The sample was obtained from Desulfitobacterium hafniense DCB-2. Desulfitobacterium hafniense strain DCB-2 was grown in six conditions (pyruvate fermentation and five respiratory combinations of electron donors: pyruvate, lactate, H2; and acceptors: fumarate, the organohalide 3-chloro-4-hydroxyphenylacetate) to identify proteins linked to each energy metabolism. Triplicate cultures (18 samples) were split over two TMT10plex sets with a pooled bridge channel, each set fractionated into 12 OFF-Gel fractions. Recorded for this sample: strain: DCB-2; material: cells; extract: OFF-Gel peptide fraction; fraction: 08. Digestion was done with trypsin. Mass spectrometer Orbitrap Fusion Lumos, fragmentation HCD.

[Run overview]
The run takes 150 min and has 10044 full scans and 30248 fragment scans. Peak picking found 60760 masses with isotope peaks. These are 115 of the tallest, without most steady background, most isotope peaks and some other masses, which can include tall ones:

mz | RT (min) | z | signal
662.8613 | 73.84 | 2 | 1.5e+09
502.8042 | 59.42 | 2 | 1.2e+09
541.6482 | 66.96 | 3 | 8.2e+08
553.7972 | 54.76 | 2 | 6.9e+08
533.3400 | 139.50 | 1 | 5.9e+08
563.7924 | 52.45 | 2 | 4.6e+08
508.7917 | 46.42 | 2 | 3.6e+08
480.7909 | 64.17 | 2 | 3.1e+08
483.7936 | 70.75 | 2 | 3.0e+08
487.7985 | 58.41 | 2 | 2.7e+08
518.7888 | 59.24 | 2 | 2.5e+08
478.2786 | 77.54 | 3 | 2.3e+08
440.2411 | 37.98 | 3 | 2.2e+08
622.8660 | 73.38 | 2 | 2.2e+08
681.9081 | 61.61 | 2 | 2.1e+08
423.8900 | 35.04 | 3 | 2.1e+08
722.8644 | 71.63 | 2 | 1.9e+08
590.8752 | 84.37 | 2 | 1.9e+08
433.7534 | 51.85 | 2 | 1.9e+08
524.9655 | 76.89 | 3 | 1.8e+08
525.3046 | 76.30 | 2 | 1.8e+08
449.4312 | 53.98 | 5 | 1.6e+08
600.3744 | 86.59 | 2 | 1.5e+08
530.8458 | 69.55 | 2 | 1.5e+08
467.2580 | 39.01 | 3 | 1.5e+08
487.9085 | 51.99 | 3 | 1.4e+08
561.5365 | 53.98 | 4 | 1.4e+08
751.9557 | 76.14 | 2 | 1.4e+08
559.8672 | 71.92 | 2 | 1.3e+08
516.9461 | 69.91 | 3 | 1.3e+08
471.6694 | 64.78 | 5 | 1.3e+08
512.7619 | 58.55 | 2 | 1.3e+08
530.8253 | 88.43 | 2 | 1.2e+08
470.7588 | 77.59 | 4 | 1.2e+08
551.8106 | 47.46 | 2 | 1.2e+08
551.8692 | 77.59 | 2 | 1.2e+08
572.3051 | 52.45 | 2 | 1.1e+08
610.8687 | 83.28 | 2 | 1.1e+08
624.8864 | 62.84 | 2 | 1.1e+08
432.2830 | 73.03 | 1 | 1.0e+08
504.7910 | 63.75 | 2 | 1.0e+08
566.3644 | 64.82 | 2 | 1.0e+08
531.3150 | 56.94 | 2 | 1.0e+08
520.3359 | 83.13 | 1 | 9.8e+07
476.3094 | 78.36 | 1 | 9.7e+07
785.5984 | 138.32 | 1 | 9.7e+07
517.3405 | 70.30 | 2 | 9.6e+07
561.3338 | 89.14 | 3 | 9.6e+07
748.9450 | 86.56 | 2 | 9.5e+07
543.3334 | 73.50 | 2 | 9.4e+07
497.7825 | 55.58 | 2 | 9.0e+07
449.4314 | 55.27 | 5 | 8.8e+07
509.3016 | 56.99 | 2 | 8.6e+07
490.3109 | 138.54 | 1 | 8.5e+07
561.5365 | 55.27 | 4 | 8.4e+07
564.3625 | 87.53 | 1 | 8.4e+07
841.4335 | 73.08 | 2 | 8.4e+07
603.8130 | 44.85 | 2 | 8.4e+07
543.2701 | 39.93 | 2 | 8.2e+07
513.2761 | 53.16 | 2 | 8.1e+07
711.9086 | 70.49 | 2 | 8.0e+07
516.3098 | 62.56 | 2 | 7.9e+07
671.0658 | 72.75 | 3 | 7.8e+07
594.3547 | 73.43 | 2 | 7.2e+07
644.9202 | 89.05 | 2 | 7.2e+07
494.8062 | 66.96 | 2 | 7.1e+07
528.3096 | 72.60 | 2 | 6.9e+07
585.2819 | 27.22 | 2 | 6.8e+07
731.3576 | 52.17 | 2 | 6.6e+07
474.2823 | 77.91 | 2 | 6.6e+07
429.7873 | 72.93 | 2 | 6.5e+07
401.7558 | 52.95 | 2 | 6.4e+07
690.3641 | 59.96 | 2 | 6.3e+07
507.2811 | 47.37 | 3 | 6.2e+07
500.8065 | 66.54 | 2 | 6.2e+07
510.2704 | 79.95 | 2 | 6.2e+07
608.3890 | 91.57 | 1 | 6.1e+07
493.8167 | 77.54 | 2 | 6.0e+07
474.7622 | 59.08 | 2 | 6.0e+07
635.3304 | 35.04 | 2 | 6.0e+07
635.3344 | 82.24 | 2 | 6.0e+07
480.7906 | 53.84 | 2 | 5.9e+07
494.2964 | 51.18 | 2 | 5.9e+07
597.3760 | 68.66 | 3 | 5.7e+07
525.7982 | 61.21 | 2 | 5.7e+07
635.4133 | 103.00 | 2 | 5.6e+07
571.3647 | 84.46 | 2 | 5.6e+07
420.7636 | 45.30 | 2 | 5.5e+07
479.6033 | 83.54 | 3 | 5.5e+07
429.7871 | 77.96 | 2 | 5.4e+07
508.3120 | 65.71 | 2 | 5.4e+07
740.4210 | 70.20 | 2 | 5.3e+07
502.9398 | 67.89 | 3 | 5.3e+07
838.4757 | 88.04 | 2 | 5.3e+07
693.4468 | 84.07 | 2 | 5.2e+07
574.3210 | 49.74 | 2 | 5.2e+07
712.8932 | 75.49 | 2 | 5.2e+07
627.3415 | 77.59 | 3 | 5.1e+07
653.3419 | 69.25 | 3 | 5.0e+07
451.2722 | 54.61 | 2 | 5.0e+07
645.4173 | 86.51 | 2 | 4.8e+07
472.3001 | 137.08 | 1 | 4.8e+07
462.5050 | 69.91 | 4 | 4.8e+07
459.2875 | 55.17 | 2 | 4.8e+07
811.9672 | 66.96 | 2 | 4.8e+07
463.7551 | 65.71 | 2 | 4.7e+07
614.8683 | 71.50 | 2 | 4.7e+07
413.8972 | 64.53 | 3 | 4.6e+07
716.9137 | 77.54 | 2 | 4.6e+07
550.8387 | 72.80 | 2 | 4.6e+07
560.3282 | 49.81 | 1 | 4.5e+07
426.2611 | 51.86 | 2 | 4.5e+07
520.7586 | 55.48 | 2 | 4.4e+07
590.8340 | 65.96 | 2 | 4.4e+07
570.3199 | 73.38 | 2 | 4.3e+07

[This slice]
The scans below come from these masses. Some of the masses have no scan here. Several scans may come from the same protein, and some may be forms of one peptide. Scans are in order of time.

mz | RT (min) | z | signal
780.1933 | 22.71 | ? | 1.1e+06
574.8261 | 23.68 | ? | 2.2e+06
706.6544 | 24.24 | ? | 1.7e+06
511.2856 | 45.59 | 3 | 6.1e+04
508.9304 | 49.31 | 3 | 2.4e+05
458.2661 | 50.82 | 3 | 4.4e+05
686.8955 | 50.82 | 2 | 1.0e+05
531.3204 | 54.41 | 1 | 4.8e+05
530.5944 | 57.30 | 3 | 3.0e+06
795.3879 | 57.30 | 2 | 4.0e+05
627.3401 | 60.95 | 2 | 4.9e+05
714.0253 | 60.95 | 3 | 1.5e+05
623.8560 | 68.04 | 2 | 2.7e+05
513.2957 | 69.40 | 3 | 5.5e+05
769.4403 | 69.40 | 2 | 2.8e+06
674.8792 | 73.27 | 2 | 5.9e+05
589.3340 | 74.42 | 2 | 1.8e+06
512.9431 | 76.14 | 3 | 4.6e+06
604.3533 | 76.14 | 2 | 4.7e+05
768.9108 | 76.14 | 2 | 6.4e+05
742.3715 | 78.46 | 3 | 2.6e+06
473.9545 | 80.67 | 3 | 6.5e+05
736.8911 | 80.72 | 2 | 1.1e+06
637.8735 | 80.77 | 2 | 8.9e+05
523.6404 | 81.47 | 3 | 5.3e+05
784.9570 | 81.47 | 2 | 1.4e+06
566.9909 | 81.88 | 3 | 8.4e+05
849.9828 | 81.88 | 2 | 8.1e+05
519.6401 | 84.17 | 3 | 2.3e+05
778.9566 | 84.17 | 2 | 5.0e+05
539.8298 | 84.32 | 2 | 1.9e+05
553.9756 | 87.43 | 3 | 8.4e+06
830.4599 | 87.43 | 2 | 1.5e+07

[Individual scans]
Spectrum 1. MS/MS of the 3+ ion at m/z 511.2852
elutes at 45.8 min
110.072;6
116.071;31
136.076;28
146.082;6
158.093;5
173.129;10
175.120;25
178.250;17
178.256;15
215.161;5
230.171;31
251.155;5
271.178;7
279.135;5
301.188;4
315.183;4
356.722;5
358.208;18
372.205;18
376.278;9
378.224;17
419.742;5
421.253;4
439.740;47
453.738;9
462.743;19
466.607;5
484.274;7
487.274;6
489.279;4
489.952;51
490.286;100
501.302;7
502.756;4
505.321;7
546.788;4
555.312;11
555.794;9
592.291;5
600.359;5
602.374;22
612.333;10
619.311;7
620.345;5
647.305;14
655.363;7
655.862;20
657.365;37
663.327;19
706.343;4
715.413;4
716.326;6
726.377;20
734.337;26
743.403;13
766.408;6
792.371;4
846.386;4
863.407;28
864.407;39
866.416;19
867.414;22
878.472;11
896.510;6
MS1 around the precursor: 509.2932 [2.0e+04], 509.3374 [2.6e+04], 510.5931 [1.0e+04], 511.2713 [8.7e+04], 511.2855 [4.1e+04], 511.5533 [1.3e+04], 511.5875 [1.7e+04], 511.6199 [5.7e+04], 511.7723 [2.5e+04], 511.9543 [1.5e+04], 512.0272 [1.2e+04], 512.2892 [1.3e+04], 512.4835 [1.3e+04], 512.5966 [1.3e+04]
Potential peptides: unassigned

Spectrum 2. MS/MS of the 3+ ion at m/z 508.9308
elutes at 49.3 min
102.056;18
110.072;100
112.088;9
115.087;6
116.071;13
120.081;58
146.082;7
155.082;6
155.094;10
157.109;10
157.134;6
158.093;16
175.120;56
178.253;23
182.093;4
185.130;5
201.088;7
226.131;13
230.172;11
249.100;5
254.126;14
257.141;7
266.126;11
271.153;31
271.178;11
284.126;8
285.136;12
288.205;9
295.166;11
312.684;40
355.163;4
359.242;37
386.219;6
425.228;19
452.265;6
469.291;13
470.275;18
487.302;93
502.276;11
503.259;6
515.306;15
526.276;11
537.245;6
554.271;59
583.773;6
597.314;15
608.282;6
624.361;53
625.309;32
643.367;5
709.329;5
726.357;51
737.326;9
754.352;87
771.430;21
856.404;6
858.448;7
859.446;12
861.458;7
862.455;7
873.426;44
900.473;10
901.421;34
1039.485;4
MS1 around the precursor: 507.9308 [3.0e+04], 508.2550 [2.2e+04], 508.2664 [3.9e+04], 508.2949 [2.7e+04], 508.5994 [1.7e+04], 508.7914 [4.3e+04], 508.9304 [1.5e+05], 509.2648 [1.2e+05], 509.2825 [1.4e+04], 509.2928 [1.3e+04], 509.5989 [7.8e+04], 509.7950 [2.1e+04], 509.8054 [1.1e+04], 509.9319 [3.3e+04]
Potential peptides:
1. RNPGEAEFHQALR, 99%
Source protein: Glutamate dehydrogenase (Dhaf_4852, B8G0B1)
Labelled peaks:
110.072  Imm-H
487.302  y(4)
754.352  b(7)
554.271  b(5)
120.081  Imm-F
175.120  y(1)
624.361  y(5)
726.357  a(7)
873.426  a(8)
312.684  y(5)++
359.242  y(3)
901.421  b(8)
625.309  b(6)
271.153  b(2)
771.430  y(6)
425.228  b(4)
102.056  Imm-E
470.275  y(4)-NH3
158.093  y(1)-NH3
597.314  a(6)
254.126  b(2)-NH3
469.291  y(4)-H2O
285.136  internal-FH
526.276  a(5)
271.178  y(2)-NH3
266.126  internal-HQ
157.109  y(1)-H2O
900.473  y(7)
737.326  b(7)-NH3
288.205  y(2)
112.088  Imm-R-NH3
284.126  internal-PGE
257.141  internal-FH-CO
201.088  internal-EA
503.259  precursor-NH3+++
157.134  internal-AL-CO
155.082  internal-PG
608.282  b(6)-NH3
537.245  b(5)-NH3
583.773  b(10)++
386.219  y(6)++
185.130  internal-AL
355.163  internal-PGEA

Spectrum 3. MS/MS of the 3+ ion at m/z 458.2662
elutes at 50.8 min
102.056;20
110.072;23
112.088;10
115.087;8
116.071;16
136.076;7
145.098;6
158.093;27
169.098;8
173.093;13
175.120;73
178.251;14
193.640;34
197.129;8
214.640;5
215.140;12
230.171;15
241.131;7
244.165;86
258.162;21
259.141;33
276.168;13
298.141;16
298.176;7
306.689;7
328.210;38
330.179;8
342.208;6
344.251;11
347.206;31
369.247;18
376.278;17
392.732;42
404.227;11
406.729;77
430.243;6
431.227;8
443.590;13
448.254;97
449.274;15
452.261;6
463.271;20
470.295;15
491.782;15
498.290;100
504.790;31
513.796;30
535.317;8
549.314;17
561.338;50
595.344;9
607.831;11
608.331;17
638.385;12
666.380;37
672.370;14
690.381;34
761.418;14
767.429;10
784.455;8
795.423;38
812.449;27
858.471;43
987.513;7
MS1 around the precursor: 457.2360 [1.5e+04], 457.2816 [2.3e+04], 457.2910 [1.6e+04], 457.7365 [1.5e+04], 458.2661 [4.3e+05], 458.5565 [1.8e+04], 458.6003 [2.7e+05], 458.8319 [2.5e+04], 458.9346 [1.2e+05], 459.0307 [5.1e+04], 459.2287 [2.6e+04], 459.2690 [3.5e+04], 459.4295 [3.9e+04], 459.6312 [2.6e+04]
Potential peptides:
1. (+229.16)-REPAEITATR, 99%
Source protein: DUF3786 domain-containing protein (Dhaf_1269, B8G1B1)
Labelled peaks:
498.290  b(2)-NH3
448.254  y(4)
406.729  b(5)++
175.120  y(1)
561.338  y(5)
858.471  y(8)
795.423  b(5)-NH3
666.380  b(4)-NH3
193.640  b(1)++
690.381  y(6)
259.141  y(2)-NH3
504.790  b(7)-H2O++
347.206  y(3)
513.796  b(7)++
158.093  y(1)-NH3
812.449  b(5)
258.162  b(2)++
102.056  Imm-E
463.271  b(6)++
549.314  b(8)++
298.141  internal-EPA
230.171  intact tag
761.418  y(7)
672.370  y(6)-H2O
276.168  y(2)
173.093  internal-TA
215.140  internal-IT
112.088  Imm-R-NH3
595.344  b(3)-NH3
169.098  internal-PA
431.227  y(4)-NH3
330.179  y(3)-NH3
197.129  internal-IT-H2O
784.455  a(5)
306.689  b(3)++
987.513  y(9)
298.176  b(3)-NH3++
342.208  b(4)++
452.261  precursor-H2O+++
145.098  internal-TA-CO
430.243  y(4)-H2O

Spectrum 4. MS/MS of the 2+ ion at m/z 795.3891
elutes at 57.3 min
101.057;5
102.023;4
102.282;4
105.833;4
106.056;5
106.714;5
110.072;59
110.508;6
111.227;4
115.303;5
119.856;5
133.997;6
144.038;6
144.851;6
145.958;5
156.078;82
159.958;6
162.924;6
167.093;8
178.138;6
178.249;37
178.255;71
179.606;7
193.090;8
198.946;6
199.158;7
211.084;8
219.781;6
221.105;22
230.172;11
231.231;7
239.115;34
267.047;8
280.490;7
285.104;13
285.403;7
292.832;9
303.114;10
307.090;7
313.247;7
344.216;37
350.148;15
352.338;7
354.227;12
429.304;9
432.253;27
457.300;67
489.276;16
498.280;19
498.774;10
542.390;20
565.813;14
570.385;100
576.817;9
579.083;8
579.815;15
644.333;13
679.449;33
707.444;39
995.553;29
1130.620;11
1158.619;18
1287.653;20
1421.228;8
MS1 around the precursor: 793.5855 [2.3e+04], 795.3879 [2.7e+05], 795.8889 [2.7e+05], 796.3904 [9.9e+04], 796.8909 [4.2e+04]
Potential peptides:
1. (+229.16)-NLIHSSNYEM(+15.99)H, 99%
Source protein: Sigma54 specific transcriptional regulator, Fis family (Dhaf_1900, B8FQQ1)
Labelled peaks:
570.385  b(3)
156.078  y(1)
457.300  b(2)
110.072  Imm-H
707.444  b(4)
344.216  b(1)
239.115  y(2)-CH4SO
679.449  a(4)
995.553  b(7)
432.253  b(6)-H2O++
542.390  a(3)
1287.653  b(9)
498.280  b(7)++
1158.619  b(8)
489.276  b(7)-H2O++
579.815  b(8)++
285.104  y(2)-H2O
644.333  b(9)++
1130.620  a(8)
230.172  intact tag
303.114  y(2)
429.304  a(2)

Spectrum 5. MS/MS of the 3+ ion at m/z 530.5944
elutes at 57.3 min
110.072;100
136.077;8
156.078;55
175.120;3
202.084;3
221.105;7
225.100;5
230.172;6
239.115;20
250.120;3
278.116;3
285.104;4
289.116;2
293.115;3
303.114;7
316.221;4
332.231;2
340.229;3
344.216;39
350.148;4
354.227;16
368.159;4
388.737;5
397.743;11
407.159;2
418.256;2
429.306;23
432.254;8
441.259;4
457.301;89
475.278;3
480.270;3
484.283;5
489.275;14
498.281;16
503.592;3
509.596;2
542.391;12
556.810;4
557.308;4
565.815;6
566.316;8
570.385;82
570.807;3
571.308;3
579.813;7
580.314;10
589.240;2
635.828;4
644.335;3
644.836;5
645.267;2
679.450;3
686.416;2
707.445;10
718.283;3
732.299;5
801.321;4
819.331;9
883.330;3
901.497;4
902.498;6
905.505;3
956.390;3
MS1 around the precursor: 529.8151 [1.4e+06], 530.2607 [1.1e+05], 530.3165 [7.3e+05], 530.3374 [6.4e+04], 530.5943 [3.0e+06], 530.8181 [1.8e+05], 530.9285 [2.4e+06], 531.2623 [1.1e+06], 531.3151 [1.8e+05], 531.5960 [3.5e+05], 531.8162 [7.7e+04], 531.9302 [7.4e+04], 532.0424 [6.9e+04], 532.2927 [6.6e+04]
Same neutral mass as scan 4, in a different charge state and at about the same time. Shared peaks include that scan's b(2), b(3), b(4), b(7)++, b(8)++, b(9)++, y(1) and y(2).
Potential peptides:
1. (+229.16)-NLIHSSNYEM(+15.99)H, 99%
Source protein: Sigma54 specific transcriptional regulator, Fis family (Dhaf_1900, B8FQQ1)
Labelled peaks:
110.072  Imm-H
457.301  b(2)
570.385  b(3)
156.078  y(1)
344.216  b(1)
429.306  a(2)
239.115  y(2)-CH4SO
354.227  b(4)++
498.281  b(7)++
489.275  b(7)-H2O++
542.391  a(3)
397.743  b(5)++
580.314  b(8)++ isotope
707.445  b(4)
819.331  y(7)-CH4SO
136.077  Imm-Y
432.254  b(6)-H2O++
579.813  b(8)++
303.114  y(2)
230.172  intact tag
225.100  internal-HS
644.836  b(9)++ isotope
388.737  b(5)-H2O++
732.299  y(6)-CH4SO
285.104  y(2)-H2O
368.159  y(3)-CH4SO
635.828  b(9)-NH3++
441.259  b(6)++
316.221  a(1)
883.330  y(7)
644.335  b(9)++
202.084  internal-SN
571.308  b(8)-H2O++ isotope
956.390  y(8)-CH4SO
278.116  internal-NY
250.120  internal-NY-CO
293.115  internal-YE
570.807  b(8)-H2O++
679.450  a(4)
407.159  internal-NYE
289.116  internal-SSN
645.267  y(5)-CH4SO

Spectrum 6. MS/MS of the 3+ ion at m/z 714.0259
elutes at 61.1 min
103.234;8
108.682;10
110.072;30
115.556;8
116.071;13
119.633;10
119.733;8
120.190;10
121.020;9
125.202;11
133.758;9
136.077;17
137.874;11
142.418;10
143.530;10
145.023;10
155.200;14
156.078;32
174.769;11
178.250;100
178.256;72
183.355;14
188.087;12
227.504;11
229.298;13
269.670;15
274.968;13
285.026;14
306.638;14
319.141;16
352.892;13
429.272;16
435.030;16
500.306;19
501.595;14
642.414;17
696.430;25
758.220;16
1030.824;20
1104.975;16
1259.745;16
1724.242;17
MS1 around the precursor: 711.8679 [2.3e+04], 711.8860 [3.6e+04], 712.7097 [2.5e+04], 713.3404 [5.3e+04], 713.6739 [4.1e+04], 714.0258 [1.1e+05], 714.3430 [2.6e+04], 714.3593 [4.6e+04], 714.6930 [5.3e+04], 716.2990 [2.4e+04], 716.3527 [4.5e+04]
Potential peptides: no peptide assigned

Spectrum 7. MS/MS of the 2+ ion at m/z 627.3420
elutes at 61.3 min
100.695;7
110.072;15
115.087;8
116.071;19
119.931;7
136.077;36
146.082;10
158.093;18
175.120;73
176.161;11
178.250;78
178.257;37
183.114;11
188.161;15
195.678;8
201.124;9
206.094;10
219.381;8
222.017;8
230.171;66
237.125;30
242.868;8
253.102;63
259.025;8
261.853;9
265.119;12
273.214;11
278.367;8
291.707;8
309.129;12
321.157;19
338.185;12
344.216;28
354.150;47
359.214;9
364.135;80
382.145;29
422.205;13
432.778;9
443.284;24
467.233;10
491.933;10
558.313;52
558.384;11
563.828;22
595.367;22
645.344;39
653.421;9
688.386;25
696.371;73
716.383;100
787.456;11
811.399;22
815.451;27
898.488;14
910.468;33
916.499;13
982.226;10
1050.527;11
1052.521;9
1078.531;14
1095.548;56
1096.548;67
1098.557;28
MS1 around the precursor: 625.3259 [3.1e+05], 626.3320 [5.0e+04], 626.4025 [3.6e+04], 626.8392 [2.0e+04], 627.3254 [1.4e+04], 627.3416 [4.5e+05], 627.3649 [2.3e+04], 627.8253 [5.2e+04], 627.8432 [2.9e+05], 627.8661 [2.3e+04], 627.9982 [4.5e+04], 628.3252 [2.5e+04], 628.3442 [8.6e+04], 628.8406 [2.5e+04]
Potential peptides:
1. (+229.16)-NVDSAVTYR, 99%
Source protein: Permease (Dhaf_0047, B8FY11)
Labelled peaks:
716.383  b(5)
175.120  y(1)
696.371  y(6)
230.171  intact tag
558.313  b(3)
645.344  b(4)
136.077  Imm-Y
910.468  y(8)
344.216  b(1)
815.451  b(6)
688.386  a(5)
443.284  b(2)
811.399  y(7)
321.157  y(2)-NH3
158.093  y(1)-NH3
898.488  b(7)-H2O
916.499  b(7)
422.205  y(3)-NH3
338.185  y(2)
787.456  a(6)

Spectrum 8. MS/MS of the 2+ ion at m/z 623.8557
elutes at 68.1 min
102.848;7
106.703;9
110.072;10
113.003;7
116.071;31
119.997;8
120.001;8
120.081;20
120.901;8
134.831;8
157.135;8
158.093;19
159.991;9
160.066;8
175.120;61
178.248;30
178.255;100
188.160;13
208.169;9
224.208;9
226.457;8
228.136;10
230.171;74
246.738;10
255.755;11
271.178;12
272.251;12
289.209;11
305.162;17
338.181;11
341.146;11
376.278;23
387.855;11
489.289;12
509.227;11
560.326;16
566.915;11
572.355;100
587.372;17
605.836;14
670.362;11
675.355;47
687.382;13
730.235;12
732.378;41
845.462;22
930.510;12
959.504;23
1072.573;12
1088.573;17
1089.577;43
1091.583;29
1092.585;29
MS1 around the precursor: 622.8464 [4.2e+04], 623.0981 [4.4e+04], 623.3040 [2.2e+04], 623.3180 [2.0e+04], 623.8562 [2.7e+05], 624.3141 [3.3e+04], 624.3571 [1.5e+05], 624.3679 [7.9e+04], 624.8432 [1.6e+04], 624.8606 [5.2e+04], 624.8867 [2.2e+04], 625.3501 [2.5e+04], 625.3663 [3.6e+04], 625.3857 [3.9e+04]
Potential peptides:
1. (+229.16)-STAAN(+0.98)GLNLR, 99%
Source protein: N-acetylmuramoyl-L-alanine amidase (Dhaf_2674, B8FW88)
Labelled peaks:
572.355  y(5)
230.171  intact tag
175.120  y(1)
675.355  b(5)
732.378  b(6)
959.504  b(8)
845.462  b(7)
158.093  y(1)-NH3
560.326  b(4)
687.382  y(6)
489.289  b(3)
930.510  y(9)
271.178  y(2)-NH3
670.362  y(6)-NH3
289.209  a(1)

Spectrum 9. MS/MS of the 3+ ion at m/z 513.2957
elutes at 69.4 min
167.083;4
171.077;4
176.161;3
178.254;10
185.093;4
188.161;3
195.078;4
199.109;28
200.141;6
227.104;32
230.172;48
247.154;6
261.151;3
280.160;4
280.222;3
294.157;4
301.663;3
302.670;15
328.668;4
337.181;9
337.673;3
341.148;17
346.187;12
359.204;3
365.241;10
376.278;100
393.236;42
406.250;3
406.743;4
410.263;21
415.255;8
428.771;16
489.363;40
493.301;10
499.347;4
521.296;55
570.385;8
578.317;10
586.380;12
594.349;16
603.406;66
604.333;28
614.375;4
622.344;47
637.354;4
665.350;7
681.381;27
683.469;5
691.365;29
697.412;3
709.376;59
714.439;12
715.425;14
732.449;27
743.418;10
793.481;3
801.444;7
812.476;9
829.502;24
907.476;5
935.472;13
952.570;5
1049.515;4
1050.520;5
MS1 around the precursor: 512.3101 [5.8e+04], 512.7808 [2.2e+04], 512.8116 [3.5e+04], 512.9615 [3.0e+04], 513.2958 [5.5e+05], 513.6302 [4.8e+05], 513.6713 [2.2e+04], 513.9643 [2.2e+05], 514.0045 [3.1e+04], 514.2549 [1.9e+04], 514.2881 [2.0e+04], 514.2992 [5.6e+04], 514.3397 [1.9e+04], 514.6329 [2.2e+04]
Potential peptides:
1. (+229.16)-YQTSPENLK(+229.16), 99%
Source protein: Trigger factor 1 (tig1, Q24SJ8)
Labelled peaks:
376.278  y(1)
603.406  y(3)
709.376  b(4)
521.296  b(2)
230.172  intact tag
622.344  b(3)
393.236  b(1)
489.363  y(2)
227.104  internal-PE
691.365  b(4)-H2O
199.109  internal-PE-CO
604.333  b(3)-H2O
681.381  a(4)
732.449  y(4)
829.502  y(5)
341.148  internal-PEN
594.349  a(3)
715.425  y(4)-NH3
935.472  b(6)
586.380  y(3)-NH3
714.439  y(4)-H2O
365.241  a(1)
493.301  a(2)
812.476  y(5)-NH3
415.255  y(5)++
907.476  a(6)
1050.520  b(7) isotope
1049.515  b(7)
406.743  y(5)-NH3++
167.083  internal-SP-H2O
185.093  internal-SP
406.250  y(5)-H2O++

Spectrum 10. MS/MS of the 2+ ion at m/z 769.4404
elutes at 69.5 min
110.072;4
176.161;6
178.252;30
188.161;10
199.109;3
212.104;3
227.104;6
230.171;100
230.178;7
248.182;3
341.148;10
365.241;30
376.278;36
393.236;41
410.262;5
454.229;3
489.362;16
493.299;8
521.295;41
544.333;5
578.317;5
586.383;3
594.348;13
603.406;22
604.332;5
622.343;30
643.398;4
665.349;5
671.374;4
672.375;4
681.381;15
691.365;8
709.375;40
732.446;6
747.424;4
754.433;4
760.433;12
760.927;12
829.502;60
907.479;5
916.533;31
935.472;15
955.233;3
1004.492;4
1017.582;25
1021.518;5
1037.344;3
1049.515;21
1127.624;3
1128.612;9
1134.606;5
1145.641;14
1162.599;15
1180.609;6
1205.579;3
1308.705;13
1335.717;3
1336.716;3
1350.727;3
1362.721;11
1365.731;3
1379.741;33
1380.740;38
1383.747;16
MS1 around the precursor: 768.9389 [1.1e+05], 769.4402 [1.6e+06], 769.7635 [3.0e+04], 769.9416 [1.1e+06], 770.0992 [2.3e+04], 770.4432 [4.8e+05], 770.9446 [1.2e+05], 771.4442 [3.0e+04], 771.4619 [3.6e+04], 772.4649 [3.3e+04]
Same neutral mass as scan 9, at another charge and at about the same time. Recurring here: scan 9's b(4), b(6), b(7), y(1), y(2), y(3), y(4) and y(5).
Potential peptides:
1. (+229.16)-YQTSPENLK(+229.16), 99%
Source protein: Trigger factor 1 (tig1, Q24SJ8)
Labelled peaks:
230.171  intact tag
829.502  y(5)
521.295  b(2)
393.236  b(1)
709.375  b(4)
376.278  y(1)
916.533  y(6)
622.343  b(3)
365.241  a(1)
1017.582  y(7)
603.406  y(3)
1049.515  b(7)
489.362  y(2)
935.472  b(6)
1162.599  b(8)
681.381  a(4)
1145.641  y(8)
594.348  a(3)
760.927  precursor-NH3++
760.433  precursor-H2O++
341.148  internal-PEN
1128.612  y(8)-NH3
493.299  a(2)
691.365  b(4)-H2O
227.104  internal-PE
732.446  y(4)
1134.606  a(8)
1021.518  a(7)
907.479  a(6)
604.332  b(3)-H2O
1127.624  y(8)-H2O
454.229  internal-PENL
199.109  internal-PE-CO
586.383  y(3)-NH3

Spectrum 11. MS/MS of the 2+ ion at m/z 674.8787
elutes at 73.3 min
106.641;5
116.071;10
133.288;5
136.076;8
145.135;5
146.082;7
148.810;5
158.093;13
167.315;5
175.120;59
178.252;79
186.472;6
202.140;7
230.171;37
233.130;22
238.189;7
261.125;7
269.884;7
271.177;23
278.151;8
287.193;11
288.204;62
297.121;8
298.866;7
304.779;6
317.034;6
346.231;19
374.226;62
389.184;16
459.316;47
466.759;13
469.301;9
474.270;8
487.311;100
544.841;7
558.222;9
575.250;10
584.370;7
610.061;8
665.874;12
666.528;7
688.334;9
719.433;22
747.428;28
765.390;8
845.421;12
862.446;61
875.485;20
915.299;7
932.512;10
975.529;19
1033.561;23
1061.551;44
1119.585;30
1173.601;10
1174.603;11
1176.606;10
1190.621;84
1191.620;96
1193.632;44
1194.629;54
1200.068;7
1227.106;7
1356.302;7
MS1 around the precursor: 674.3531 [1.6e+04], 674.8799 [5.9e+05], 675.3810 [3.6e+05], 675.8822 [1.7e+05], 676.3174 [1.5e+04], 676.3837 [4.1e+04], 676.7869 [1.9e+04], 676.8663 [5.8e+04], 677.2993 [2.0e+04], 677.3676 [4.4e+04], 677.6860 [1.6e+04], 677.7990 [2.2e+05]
Potential peptides:
1. (+229.16)-GSLPYQGEIR, 99%
Source protein: ABC transporter related (Dhaf_2470, B8FU84)
Labelled peaks:
487.311  b(3)
374.226  b(2)
288.204  y(2)
862.446  y(7)
175.120  y(1)
459.316  a(3)
1061.551  b(8)
230.171  intact tag
747.428  b(5)
1033.561  a(8)
271.177  y(2)-NH3
719.433  a(5)
233.130  internal-PY-CO
875.485  b(6)
346.231  a(2)
975.529  y(8)
389.184  internal-PYQ
158.093  y(1)-NH3
665.874  precursor-H2O++
845.421  y(7)-NH3
287.193  b(1)
932.512  b(7)
575.250  internal-PYQGE
469.301  b(3)-H2O
688.334  internal-PYQGEI
136.076  Imm-Y
765.390  y(6)
474.270  y(4)
261.125  internal-PY

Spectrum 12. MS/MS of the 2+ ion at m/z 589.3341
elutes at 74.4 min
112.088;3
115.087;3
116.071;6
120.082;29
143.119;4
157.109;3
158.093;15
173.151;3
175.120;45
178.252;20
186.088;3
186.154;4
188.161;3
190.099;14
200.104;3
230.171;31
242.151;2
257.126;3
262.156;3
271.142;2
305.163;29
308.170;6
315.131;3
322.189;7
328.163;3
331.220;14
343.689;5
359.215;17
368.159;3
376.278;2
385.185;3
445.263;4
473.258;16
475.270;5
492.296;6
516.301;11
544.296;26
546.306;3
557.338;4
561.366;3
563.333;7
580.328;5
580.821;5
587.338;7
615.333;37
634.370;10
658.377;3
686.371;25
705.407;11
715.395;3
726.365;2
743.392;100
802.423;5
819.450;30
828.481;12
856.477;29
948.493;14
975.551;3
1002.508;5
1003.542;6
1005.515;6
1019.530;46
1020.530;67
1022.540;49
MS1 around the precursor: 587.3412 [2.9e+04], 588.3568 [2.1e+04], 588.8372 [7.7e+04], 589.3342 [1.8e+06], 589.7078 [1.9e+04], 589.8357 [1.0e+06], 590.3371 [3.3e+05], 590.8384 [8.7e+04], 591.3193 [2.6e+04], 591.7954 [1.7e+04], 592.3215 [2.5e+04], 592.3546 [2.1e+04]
Potential peptides:
1. (+229.16)-ENAAAGIFR, 99%
Source protein: N-acetylmuramoyl-L-alanine amidase (Dhaf_2674, B8FW88)
Labelled peaks:
743.392  b(6)
175.120  y(1)
615.333  b(4)
230.171  intact tag
819.450  y(8)
305.163  y(2)-NH3
856.477  b(7)
120.082  Imm-F
544.296  b(3)
686.371  b(5)
359.215  b(1)
473.258  b(2)
158.093  y(1)-NH3
331.220  a(1)
828.481  a(7)
705.407  y(7)
516.301  a(3)
634.370  y(6)
322.189  y(2)
587.338  a(4)
563.333  y(5)
1003.542  b(8)
492.296  y(4)
475.270  y(4)-NH3
580.328  precursor-H2O++
580.821  precursor-NH3++
802.423  y(8)-NH3
445.263  a(2)
186.088  internal-NA
658.377  a(5)
715.395  a(6)
546.306  y(5)-NH3
328.163  internal-NAAA
975.551  a(8)
200.104  internal-AAG
112.088  Imm-R-NH3
257.126  internal-NAA
157.109  y(1)-H2O
271.142  internal-AAAG
726.365  b(6)-NH3
242.151  internal-AGI

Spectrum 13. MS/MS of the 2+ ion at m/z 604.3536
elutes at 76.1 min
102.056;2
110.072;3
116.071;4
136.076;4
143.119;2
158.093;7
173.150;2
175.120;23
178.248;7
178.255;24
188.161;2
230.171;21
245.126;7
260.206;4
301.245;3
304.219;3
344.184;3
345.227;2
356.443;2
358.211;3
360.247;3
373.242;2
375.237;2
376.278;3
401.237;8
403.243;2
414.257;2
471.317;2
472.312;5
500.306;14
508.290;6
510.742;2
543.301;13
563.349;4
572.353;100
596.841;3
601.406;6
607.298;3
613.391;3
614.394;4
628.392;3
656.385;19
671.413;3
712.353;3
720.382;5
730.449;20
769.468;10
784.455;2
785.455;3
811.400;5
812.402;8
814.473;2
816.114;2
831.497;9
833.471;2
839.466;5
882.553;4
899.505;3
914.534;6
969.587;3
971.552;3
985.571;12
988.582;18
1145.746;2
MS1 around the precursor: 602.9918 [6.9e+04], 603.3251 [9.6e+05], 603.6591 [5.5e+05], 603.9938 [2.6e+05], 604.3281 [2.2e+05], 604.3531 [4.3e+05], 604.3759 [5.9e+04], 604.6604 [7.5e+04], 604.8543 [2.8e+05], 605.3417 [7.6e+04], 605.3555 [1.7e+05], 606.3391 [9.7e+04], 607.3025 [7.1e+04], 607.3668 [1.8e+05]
Potential peptides:
1. (+229.16)-M(+15.99)TELILSR, 99%
Source protein: Cytochrome bd ubiquinol oxidase subunit I (Dhaf_1310, B8G248)
Labelled peaks:
572.353  precursor-CH4SO++
175.120  y(1)
230.171  intact tag
730.449  y(6)
656.385  b(4)-CH4SO
543.301  b(3)-CH4SO
769.468  b(5)-CH4SO
831.497  y(7)
245.126  y(2)-NH3
158.093  y(1)-NH3
601.406  y(5)
720.382  b(4)
882.553  b(6)-CH4SO
358.211  y(3)-NH3
969.587  b(7)-CH4SO
607.298  b(3)
833.471  b(5)
375.237  y(3)
814.473  y(7)-NH3
414.257  b(2)-CH4SO
102.056  Imm-E

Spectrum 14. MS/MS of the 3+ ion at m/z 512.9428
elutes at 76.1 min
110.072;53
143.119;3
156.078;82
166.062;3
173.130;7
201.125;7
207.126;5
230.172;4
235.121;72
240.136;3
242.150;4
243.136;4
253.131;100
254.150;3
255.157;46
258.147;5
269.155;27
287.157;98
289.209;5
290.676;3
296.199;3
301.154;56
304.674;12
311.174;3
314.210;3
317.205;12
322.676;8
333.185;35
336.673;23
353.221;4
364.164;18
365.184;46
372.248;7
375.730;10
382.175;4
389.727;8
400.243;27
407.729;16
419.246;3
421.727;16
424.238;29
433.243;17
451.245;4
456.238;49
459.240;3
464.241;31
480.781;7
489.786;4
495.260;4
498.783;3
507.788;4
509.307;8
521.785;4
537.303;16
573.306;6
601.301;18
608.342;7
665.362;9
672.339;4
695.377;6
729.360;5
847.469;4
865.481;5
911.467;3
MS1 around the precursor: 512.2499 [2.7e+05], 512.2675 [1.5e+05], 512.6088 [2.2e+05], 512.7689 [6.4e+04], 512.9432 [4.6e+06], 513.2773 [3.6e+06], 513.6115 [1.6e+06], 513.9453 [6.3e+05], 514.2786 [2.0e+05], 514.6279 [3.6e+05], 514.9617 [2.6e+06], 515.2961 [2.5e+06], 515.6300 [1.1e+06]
Potential peptides:
1. (+229.16)-SM(+15.99)HAGLSLLEPH, 99%
Source protein: Cobalamin B12-binding domain protein (Dhaf_4321, B8FUQ6)
Labelled peaks:
253.131  y(2)
156.078  y(1)
235.121  y(2)-H2O
301.154  b(3)++
110.072  Imm-H
456.238  b(7)-H2O++
365.184  b(5)++
464.241  b(2)
424.238  y(8)-H2O++
400.243  b(2)-CH4SO
336.673  b(4)++
601.301  b(3)
364.164  y(3)-H2O
433.243  y(8)++
537.303  b(3)-CH4SO
421.727  b(6)++
304.674  y(5)++
317.205  b(1)
665.362  b(5)-CH4SO
201.125  internal-LS
608.342  y(5)
173.130  internal-LS-CO
573.306  a(3)
695.377  y(6)
729.360  b(5)
865.481  y(8)
289.209  a(1)
258.147  internal-GLS
382.175  y(3)
495.260  y(4)
243.136  internal-LE
230.172  intact tag
847.469  y(8)-H2O
672.339  b(4)
521.785  b(8)++
242.150  internal-AGL
314.210  internal-LSL
240.136  internal-GLS-H2O
296.199  internal-LSL-H2O
911.467  b(7)-H2O

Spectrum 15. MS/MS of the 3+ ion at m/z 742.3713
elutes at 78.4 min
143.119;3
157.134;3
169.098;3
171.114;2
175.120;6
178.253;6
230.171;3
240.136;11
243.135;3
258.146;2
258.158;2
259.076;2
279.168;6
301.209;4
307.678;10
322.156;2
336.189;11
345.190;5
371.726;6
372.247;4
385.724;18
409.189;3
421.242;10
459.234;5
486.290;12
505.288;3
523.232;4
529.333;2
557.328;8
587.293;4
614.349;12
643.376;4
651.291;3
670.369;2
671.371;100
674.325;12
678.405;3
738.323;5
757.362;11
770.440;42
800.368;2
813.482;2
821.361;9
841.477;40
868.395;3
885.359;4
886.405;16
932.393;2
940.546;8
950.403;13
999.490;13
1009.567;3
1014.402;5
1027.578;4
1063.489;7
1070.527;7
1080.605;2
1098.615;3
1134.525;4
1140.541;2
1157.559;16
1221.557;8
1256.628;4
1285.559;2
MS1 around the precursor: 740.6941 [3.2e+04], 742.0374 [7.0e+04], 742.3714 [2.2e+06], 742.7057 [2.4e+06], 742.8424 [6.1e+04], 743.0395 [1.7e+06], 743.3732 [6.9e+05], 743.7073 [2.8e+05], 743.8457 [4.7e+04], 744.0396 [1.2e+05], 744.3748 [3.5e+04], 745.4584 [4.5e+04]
Potential peptides:
1. (+229.16)-AANAGGVAVSALEM(+15.99)SQNSM(+15.99)R, 99%
Source protein: Glutamate dehydrogenase (Dhaf_4852, B8G0B1)
Labelled peaks:
671.371  b(6)
770.440  b(7)
841.477  b(8)
950.403  y(8)-CH4SO
674.325  y(6)-CH4SO
486.290  b(3)
614.349  b(5)
240.136  internal-AVS-H2O
821.361  y(7)-CH4SO
557.328  b(4)
1221.557  y(11)-CH4SO
940.546  b(9)
1063.489  y(9)-CH4SO
175.120  y(1)
459.234  y(4)-CH4SO
738.323  y(6)
345.190  y(3)-CH4SO
1014.402  y(8)
301.209  b(1)
1134.525  y(10)-CH4SO
372.247  b(2)
523.232  y(4)
643.376  a(6)
587.293  y(5)-CH4SO
885.359  y(7)
1027.578  b(10)
230.171  intact tag
143.119  internal-VA-CO
1009.567  b(10)-H2O
1098.615  b(11)
409.189  y(3)
243.135  internal-LE
651.291  y(5)
1080.605  b(11)-H2O
258.158  y(2)-CH4SO
171.114  internal-VA
258.146  internal-AVS
813.482  a(8)
529.333  a(4)
322.156  y(2)
1285.559  y(11)

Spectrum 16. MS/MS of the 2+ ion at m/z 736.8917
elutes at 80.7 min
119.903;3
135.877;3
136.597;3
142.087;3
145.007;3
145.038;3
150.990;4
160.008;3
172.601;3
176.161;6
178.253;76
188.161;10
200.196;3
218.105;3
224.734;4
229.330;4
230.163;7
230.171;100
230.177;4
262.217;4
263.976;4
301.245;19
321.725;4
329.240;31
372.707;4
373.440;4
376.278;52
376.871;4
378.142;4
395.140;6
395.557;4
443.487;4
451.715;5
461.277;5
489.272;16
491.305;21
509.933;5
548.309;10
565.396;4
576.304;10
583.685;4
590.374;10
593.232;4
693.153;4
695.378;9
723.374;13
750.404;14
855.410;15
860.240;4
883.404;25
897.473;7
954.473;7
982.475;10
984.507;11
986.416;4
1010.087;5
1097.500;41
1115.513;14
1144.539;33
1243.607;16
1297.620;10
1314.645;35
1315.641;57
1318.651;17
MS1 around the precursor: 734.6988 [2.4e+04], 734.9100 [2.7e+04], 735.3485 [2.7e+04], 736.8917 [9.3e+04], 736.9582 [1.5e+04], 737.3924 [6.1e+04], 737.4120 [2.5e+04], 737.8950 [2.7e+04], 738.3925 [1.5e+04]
Potential peptides:
1. (+229.16)-VC(+57.02)SFC(+57.02)VDK(+229.16), 99%
Source protein: Small ribosomal subunit protein bS18 (rpsR, Q24MB9)
Labelled peaks:
230.171  intact tag
376.278  y(1)
1097.500  b(7)
1144.539  y(7)
329.240  b(1)
883.404  b(5)
491.305  y(2)
301.245  a(1)
489.272  b(2)
855.410  a(5)
750.404  y(4)
723.374  b(4)
984.507  y(6)
590.374  y(3)
576.304  b(3)
982.475  b(6)
548.309  a(3)
695.378  a(4)
954.473  a(6)
897.473  y(5)
395.140  internal-C(+57.02)SF
461.277  a(2)

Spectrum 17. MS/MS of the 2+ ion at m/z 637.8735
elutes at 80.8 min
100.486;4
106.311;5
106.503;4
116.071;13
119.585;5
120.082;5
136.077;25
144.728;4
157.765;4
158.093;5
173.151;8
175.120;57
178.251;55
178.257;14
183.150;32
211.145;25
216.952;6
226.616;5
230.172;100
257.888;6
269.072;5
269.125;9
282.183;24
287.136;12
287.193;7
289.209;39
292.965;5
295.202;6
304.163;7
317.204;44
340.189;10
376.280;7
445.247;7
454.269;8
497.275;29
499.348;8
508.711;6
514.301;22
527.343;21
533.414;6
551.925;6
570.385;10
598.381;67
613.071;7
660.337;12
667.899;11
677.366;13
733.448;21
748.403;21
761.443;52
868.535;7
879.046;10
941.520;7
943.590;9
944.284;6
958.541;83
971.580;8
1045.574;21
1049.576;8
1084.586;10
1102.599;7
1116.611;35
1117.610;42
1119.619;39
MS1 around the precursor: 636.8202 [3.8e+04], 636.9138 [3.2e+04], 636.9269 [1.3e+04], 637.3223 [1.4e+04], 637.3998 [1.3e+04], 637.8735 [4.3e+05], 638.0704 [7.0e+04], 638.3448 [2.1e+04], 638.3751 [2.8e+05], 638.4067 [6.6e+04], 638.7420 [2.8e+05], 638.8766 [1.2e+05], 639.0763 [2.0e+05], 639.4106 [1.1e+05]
Potential peptides:
1. (+229.16)-SPLAYPIER, 99%
Source protein: N-acetylmuramoyl-L-alanine amidase (Dhaf_2674, B8FW88)
Labelled peaks:
230.172  intact tag
958.541  y(8)
598.381  b(4)
175.120  y(1)
761.443  b(5)
317.204  b(1)
289.209  a(1)
183.150  internal-PL-CO
497.275  y(4)-NH3
211.145  internal-PL
136.077  Imm-Y
282.183  internal-PLA
514.301  y(4)
748.403  y(6)
733.448  a(5)
527.343  b(3)
677.366  y(5)
660.337  y(5)-NH3
287.136  y(2)-NH3
570.385  a(4)
340.189  internal-PIE
943.590  a(7)
971.580  b(7)
499.348  a(3)
941.520  y(8)-NH3
304.163  y(2)
445.247  internal-PLAY
158.093  y(1)-NH3

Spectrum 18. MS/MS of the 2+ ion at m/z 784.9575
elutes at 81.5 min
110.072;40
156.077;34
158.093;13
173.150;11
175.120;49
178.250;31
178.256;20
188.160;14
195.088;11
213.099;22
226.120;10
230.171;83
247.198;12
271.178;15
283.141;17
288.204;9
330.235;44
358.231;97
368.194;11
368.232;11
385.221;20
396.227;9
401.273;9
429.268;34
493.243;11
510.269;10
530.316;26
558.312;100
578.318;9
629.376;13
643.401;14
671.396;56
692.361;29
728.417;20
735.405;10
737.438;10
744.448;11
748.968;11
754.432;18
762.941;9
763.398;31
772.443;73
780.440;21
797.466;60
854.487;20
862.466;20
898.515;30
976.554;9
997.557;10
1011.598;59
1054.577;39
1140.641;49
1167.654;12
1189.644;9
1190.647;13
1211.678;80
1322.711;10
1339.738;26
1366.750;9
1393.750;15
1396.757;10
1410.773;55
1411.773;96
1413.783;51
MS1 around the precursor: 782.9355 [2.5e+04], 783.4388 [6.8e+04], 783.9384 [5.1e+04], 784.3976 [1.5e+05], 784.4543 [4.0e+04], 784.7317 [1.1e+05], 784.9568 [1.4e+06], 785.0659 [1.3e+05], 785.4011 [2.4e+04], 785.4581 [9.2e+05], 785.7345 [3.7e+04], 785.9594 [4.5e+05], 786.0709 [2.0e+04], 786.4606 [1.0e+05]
Potential peptides:
1. (+229.16)-QAEITPAGGLNLR, 99%
Source protein: N-acetylmuramoyl-L-alanine amidase (Dhaf_2674, B8FW88)
Labelled peaks:
558.312  b(3)
358.231  b(1)
230.171  intact tag
1211.678  y(12)
772.443  b(5)
797.466  y(8)
1011.598  y(10)
671.396  b(4)
1140.641  y(11)
175.120  y(1)
330.235  a(1)
1054.577  b(9)
429.268  b(2)
898.515  y(9)
530.316  a(3)
780.440  y(8)-NH3
385.221  y(3)-NH3
754.432  b(5)-H2O
283.141  internal-PAGG
271.178  y(2)-NH3
643.401  a(4)
158.093  y(1)-NH3
629.376  y(6)
1167.654  b(10)
744.448  a(5)
226.120  internal-PAG
510.269  internal-PAGGLN
997.557  b(8)
396.227  internal-PAGGL
401.273  a(2)
288.204  y(2)

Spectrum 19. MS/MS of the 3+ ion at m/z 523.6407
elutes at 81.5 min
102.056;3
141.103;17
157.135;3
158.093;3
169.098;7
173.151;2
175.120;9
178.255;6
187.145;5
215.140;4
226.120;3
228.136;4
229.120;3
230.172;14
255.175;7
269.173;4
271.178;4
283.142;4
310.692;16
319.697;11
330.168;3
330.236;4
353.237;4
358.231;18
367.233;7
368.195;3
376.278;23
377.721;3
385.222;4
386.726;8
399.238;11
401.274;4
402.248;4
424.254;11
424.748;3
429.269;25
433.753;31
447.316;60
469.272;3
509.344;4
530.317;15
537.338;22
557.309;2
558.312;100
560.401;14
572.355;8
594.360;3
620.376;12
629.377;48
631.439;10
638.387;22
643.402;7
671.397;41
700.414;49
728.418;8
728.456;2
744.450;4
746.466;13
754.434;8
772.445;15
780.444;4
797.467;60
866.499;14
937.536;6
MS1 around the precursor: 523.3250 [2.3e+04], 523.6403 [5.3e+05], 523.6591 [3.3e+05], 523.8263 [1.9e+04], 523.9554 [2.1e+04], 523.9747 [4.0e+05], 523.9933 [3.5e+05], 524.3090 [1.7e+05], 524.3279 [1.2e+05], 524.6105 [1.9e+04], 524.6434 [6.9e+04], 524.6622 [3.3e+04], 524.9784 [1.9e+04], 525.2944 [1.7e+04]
Same neutral mass as scan 18, in a different charge state and at about the same time. The peaks in common include that scan's b(1), b(2), b(3), b(4), b(5), y(1), y(6) and y(8).
Potential peptides:
1. (+229.16)-QAEITPAGGLNLR, 99%
Source protein: N-acetylmuramoyl-L-alanine amidase (Dhaf_2674, B8FW88)
Labelled peaks:
558.312  b(3)
797.467  y(8)
700.414  y(7)
629.377  y(6)
671.397  b(4)
429.269  b(2)
358.231  b(1)
141.103  internal-PA-CO
772.445  b(5)
530.317  a(3)
230.172  intact tag
399.238  y(8)++
175.120  y(1)
572.355  y(5)
754.434  b(5)-H2O
169.098  internal-PA
643.402  a(4)
187.145  internal-IT-CO
385.222  y(3)-NH3
215.140  internal-IT
402.248  y(3)
780.444  y(8)-NH3
330.236  a(1)
271.178  y(2)-NH3
283.142  internal-PAGG
744.450  a(5)
228.136  internal-LN
401.274  a(2)
226.120  internal-PAG
102.056  Imm-E
158.093  y(1)-NH3

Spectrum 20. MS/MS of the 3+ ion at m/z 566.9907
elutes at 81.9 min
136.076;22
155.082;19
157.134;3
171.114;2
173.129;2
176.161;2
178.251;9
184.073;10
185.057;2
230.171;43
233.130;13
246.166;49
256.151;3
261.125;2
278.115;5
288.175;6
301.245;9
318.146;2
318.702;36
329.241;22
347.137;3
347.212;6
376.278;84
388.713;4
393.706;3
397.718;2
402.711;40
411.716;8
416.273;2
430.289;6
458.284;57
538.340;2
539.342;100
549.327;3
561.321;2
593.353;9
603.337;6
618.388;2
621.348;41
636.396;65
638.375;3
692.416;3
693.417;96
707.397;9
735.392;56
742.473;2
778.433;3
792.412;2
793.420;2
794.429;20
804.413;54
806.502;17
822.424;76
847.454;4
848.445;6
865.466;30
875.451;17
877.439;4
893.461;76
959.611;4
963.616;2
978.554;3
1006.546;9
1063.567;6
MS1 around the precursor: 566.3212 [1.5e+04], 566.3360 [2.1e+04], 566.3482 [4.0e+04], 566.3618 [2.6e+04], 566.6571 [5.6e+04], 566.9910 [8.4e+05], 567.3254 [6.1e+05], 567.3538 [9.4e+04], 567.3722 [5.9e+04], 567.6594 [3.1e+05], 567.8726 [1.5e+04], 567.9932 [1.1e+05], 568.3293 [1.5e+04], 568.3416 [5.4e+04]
Potential peptides:
1. (+229.16)-VEYNSAIGPYK(+229.16), 99%
Source protein: Glutamate dehydrogenase (Dhaf_4852, B8G0B1)
Labelled peaks:
539.342  y(2)
693.417  y(4)
376.278  y(1)
822.424  b(5)
893.461  b(6)
636.396  y(3)
458.284  b(2)
735.392  b(4)
804.413  b(5)-H2O
230.171  intact tag
621.348  b(3)
318.702  y(3)++
865.466  a(6)
329.241  b(1)
136.076  Imm-Y
794.429  a(5)
155.082  internal-GP
875.451  b(6)-H2O
806.502  y(5)
233.130  internal-PY-CO
1006.546  b(7)
301.245  a(1)
707.397  a(4)
593.353  a(3)
603.337  b(3)-H2O
1063.567  b(8)
430.289  a(2)
347.212  y(4)++
278.115  internal-YN
978.554  a(7)
261.125  internal-PY
171.114  internal-IG
318.146  internal-GPY
618.388  y(3)-H2O
561.321  precursor-NH3+++

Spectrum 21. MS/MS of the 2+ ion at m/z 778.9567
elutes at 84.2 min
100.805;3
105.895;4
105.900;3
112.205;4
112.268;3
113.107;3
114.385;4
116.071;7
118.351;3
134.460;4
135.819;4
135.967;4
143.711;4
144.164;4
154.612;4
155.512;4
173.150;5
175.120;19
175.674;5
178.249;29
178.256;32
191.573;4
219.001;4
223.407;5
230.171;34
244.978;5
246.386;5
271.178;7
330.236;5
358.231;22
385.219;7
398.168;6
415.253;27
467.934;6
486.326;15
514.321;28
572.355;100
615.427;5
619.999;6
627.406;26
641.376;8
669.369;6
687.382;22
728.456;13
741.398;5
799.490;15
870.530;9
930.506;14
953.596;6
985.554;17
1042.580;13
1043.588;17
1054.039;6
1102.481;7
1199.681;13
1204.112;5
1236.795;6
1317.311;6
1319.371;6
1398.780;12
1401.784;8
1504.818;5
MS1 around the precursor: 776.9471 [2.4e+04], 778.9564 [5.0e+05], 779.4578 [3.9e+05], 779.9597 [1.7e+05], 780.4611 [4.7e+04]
Potential peptides:
1. (+229.16)-QGVITAAN(+0.98)GLNLR, 99%
Source protein: N-acetylmuramoyl-L-alanine amidase (Dhaf_2674, B8FW88)
Labelled peaks:
572.355  y(5)
230.171  intact tag
514.321  b(3)
415.253  b(2)
627.406  b(4)
358.231  b(1)
687.382  y(6)
175.120  y(1)
1043.588  y(10)
985.554  b(8)
486.326  a(3)
799.490  b(6)
930.506  y(9)
728.456  b(5)
1199.681  y(12)
1042.580  b(9)
870.530  b(7)
271.178  y(2)-NH3
385.219  y(3)-NH3
741.398  y(7)-NH3
330.236  a(1)

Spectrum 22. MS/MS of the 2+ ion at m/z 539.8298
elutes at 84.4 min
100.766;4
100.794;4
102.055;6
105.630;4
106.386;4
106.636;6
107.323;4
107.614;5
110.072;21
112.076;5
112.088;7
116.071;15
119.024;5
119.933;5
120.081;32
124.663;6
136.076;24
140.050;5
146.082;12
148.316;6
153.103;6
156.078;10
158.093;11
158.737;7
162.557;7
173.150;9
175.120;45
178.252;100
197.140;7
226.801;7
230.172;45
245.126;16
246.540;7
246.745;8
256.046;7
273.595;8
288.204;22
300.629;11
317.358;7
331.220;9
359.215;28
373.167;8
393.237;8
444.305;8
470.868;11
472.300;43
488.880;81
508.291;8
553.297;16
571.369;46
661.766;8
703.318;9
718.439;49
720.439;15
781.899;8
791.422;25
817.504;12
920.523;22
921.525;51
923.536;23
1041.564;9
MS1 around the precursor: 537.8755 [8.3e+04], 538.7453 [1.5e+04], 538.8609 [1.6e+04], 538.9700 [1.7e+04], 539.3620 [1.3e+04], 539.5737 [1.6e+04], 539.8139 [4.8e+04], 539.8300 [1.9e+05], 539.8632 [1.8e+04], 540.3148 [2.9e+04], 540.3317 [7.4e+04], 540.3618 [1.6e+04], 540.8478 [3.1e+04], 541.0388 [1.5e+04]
Potential peptides:
1. (+229.16)-ELVFVSR, 80%
Source protein: Sodium/proline symporter (Dhaf_1156, B8G100), if the peptide is right
Labelled peaks:
718.439  b(4)
571.369  b(3)
230.172  intact tag
175.120  y(1)
472.300  b(2)
120.081  Imm-F
359.215  b(1)
245.126  y(2)-NH3
720.439  y(6)
817.504  b(5)
158.093  y(1)-NH3
331.220  a(1)
508.291  y(4)
444.305  a(2)
112.088  Imm-R-NH3
102.055  Imm-E

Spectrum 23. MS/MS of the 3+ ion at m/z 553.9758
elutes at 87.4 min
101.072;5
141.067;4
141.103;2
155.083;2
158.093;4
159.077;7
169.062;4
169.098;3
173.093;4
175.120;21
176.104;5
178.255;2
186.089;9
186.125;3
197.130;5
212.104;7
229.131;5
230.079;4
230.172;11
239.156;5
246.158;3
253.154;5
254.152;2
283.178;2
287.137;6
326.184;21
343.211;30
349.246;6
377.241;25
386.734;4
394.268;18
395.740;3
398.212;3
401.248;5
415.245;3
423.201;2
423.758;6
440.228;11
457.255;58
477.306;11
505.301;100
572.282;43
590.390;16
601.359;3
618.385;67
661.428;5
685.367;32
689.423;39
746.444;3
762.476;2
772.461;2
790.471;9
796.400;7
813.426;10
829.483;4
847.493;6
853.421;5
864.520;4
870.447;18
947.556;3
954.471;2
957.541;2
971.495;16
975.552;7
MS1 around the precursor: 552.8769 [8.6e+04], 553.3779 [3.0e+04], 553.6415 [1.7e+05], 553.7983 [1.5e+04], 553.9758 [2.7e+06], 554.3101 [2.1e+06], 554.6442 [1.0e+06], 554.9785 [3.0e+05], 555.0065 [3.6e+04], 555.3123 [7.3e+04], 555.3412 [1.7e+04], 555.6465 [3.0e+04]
Potential peptides:
1. (+229.16)-FQLATGQLDNPAR, 99%
Source protein: Large ribosomal subunit protein uL29 (rpmC, B8G1X4)
Labelled peaks:
505.301  b(2)
618.385  b(3)
457.255  y(4)
572.282  y(5)
689.423  b(4)
685.367  y(6)
343.211  y(3)
377.241  b(1)
175.120  y(1)
326.184  y(3)-NH3
870.447  y(8)
590.390  a(3)
971.495  y(9)
230.172  intact tag
440.228  y(4)-NH3
477.306  a(2)
813.426  y(7)
186.089  internal-GQ
790.471  b(5)
212.104  internal-NP
975.552  b(7)
796.400  y(7)-NH3
159.077  internal-TG
847.493  b(6)
287.137  internal-TGQ
349.246  a(1)
101.072  Imm-Q
229.131  y(4)++
853.421  y(8)-NH3
661.428  a(4)
158.093  y(1)-NH3
829.483  b(6)-H2O
173.093  internal-AT
230.079  internal-DN
141.067  internal-TG-H2O
169.098  internal-PA
398.212  y(7)-H2O++
246.158  y(2)
601.359  b(3)-NH3
947.556  a(7)
954.471  y(9)-NH3
155.083  internal-AT-H2O
762.476  a(5)
141.103  internal-PA-CO
772.461  b(5)-H2O
957.541  b(7)-H2O

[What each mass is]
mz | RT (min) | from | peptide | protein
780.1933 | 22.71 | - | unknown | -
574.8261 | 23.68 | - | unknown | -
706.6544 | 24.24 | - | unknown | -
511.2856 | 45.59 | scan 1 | unknown | -
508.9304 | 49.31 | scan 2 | RNPGEAEFHQALR | Glutamate dehydrogenase (B8G0B1)
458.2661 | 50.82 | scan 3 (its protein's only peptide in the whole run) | (+229.16)-REPAEITATR | DUF3786 domain-containing protein (B8G1B1) (rests on one peptide)
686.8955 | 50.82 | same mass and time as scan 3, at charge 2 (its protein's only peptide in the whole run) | (+229.16)-REPAEITATR | DUF3786 domain-containing protein (B8G1B1) (rests on one peptide)
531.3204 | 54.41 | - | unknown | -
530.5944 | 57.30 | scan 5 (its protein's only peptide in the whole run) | (+229.16)-NLIHSSNYEM(+15.99)H | Sigma54 specific transcriptional regulator, Fis family (B8FQQ1) (rests on one peptide)
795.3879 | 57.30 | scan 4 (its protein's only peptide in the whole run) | (+229.16)-NLIHSSNYEM(+15.99)H | Sigma54 specific transcriptional regulator, Fis family (B8FQQ1) (rests on one peptide)
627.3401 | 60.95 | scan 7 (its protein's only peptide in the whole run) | (+229.16)-NVDSAVTYR | Permease (B8FY11) (rests on one peptide)
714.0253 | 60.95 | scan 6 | unknown | -
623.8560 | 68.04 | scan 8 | (+229.16)-STAAN(+0.98)GLNLR | N-acetylmuramoyl-L-alanine amidase (B8FW88)
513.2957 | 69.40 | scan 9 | (+229.16)-YQTSPENLK(+229.16) | tig1
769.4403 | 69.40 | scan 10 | (+229.16)-YQTSPENLK(+229.16) | tig1
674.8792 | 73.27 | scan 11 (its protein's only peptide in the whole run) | (+229.16)-GSLPYQGEIR | ABC transporter related (B8FU84) (rests on one peptide)
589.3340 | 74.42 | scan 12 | (+229.16)-ENAAAGIFR | N-acetylmuramoyl-L-alanine amidase (B8FW88)
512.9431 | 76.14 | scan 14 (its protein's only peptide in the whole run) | (+229.16)-SM(+15.99)HAGLSLLEPH | Cobalamin B12-binding domain protein (B8FUQ6) (rests on one peptide)
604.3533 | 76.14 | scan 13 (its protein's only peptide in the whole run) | (+229.16)-M(+15.99)TELILSR | Cytochrome bd ubiquinol oxidase subunit I (B8G248) (rests on one peptide)
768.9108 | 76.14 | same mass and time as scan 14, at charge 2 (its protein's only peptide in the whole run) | (+229.16)-SM(+15.99)HAGLSLLEPH | Cobalamin B12-binding domain protein (B8FUQ6) (rests on one peptide)
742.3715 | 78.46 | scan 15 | (+229.16)-AANAGGVAVSALEM(+15.99)SQNSM(+15.99)R | Glutamate dehydrogenase (B8G0B1)
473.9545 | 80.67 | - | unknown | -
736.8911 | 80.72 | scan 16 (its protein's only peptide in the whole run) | (+229.16)-VC(+57.02)SFC(+57.02)VDK(+229.16) | rpsR (rests on one peptide)
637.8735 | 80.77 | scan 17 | (+229.16)-SPLAYPIER | N-acetylmuramoyl-L-alanine amidase (B8FW88)
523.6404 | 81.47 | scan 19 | (+229.16)-QAEITPAGGLNLR | N-acetylmuramoyl-L-alanine amidase (B8FW88)
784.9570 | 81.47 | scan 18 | (+229.16)-QAEITPAGGLNLR | N-acetylmuramoyl-L-alanine amidase (B8FW88)
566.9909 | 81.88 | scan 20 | (+229.16)-VEYNSAIGPYK(+229.16) | Glutamate dehydrogenase (B8G0B1)
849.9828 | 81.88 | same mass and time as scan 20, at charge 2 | (+229.16)-VEYNSAIGPYK(+229.16) | Glutamate dehydrogenase (B8G0B1)
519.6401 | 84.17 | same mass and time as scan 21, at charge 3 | (+229.16)-QGVITAAN(+0.98)GLNLR | N-acetylmuramoyl-L-alanine amidase (B8FW88)
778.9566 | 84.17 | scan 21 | (+229.16)-QGVITAAN(+0.98)GLNLR | N-acetylmuramoyl-L-alanine amidase (B8FW88)
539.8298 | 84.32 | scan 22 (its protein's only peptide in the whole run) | (+229.16)-ELVFVSR (uncertain) | Sodium/proline symporter (B8G100), if the peptide is right (rests on one peptide)
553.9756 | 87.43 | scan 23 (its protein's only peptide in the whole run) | (+229.16)-FQLATGQLDNPAR | rpmC (rests on one peptide)
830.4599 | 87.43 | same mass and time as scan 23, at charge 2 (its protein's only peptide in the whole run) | (+229.16)-FQLATGQLDNPAR | rpmC (rests on one peptide)

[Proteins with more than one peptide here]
- Scans 2, 15 and 20: 3 peptides of Glutamate dehydrogenase (Dhaf_4852, B8G0B1). These scans cover residues 14-26, 79-89 and 367-386 of its 444 residues.
- Scans 8, 12, 17, 18, 19 and 21: 5 peptides of N-acetylmuramoyl-L-alanine amidase (Dhaf_2674, B8FW88). These scans cover residues 25-33, 323-335, 402-414, 482-491 and 839-847 of its 860 residues.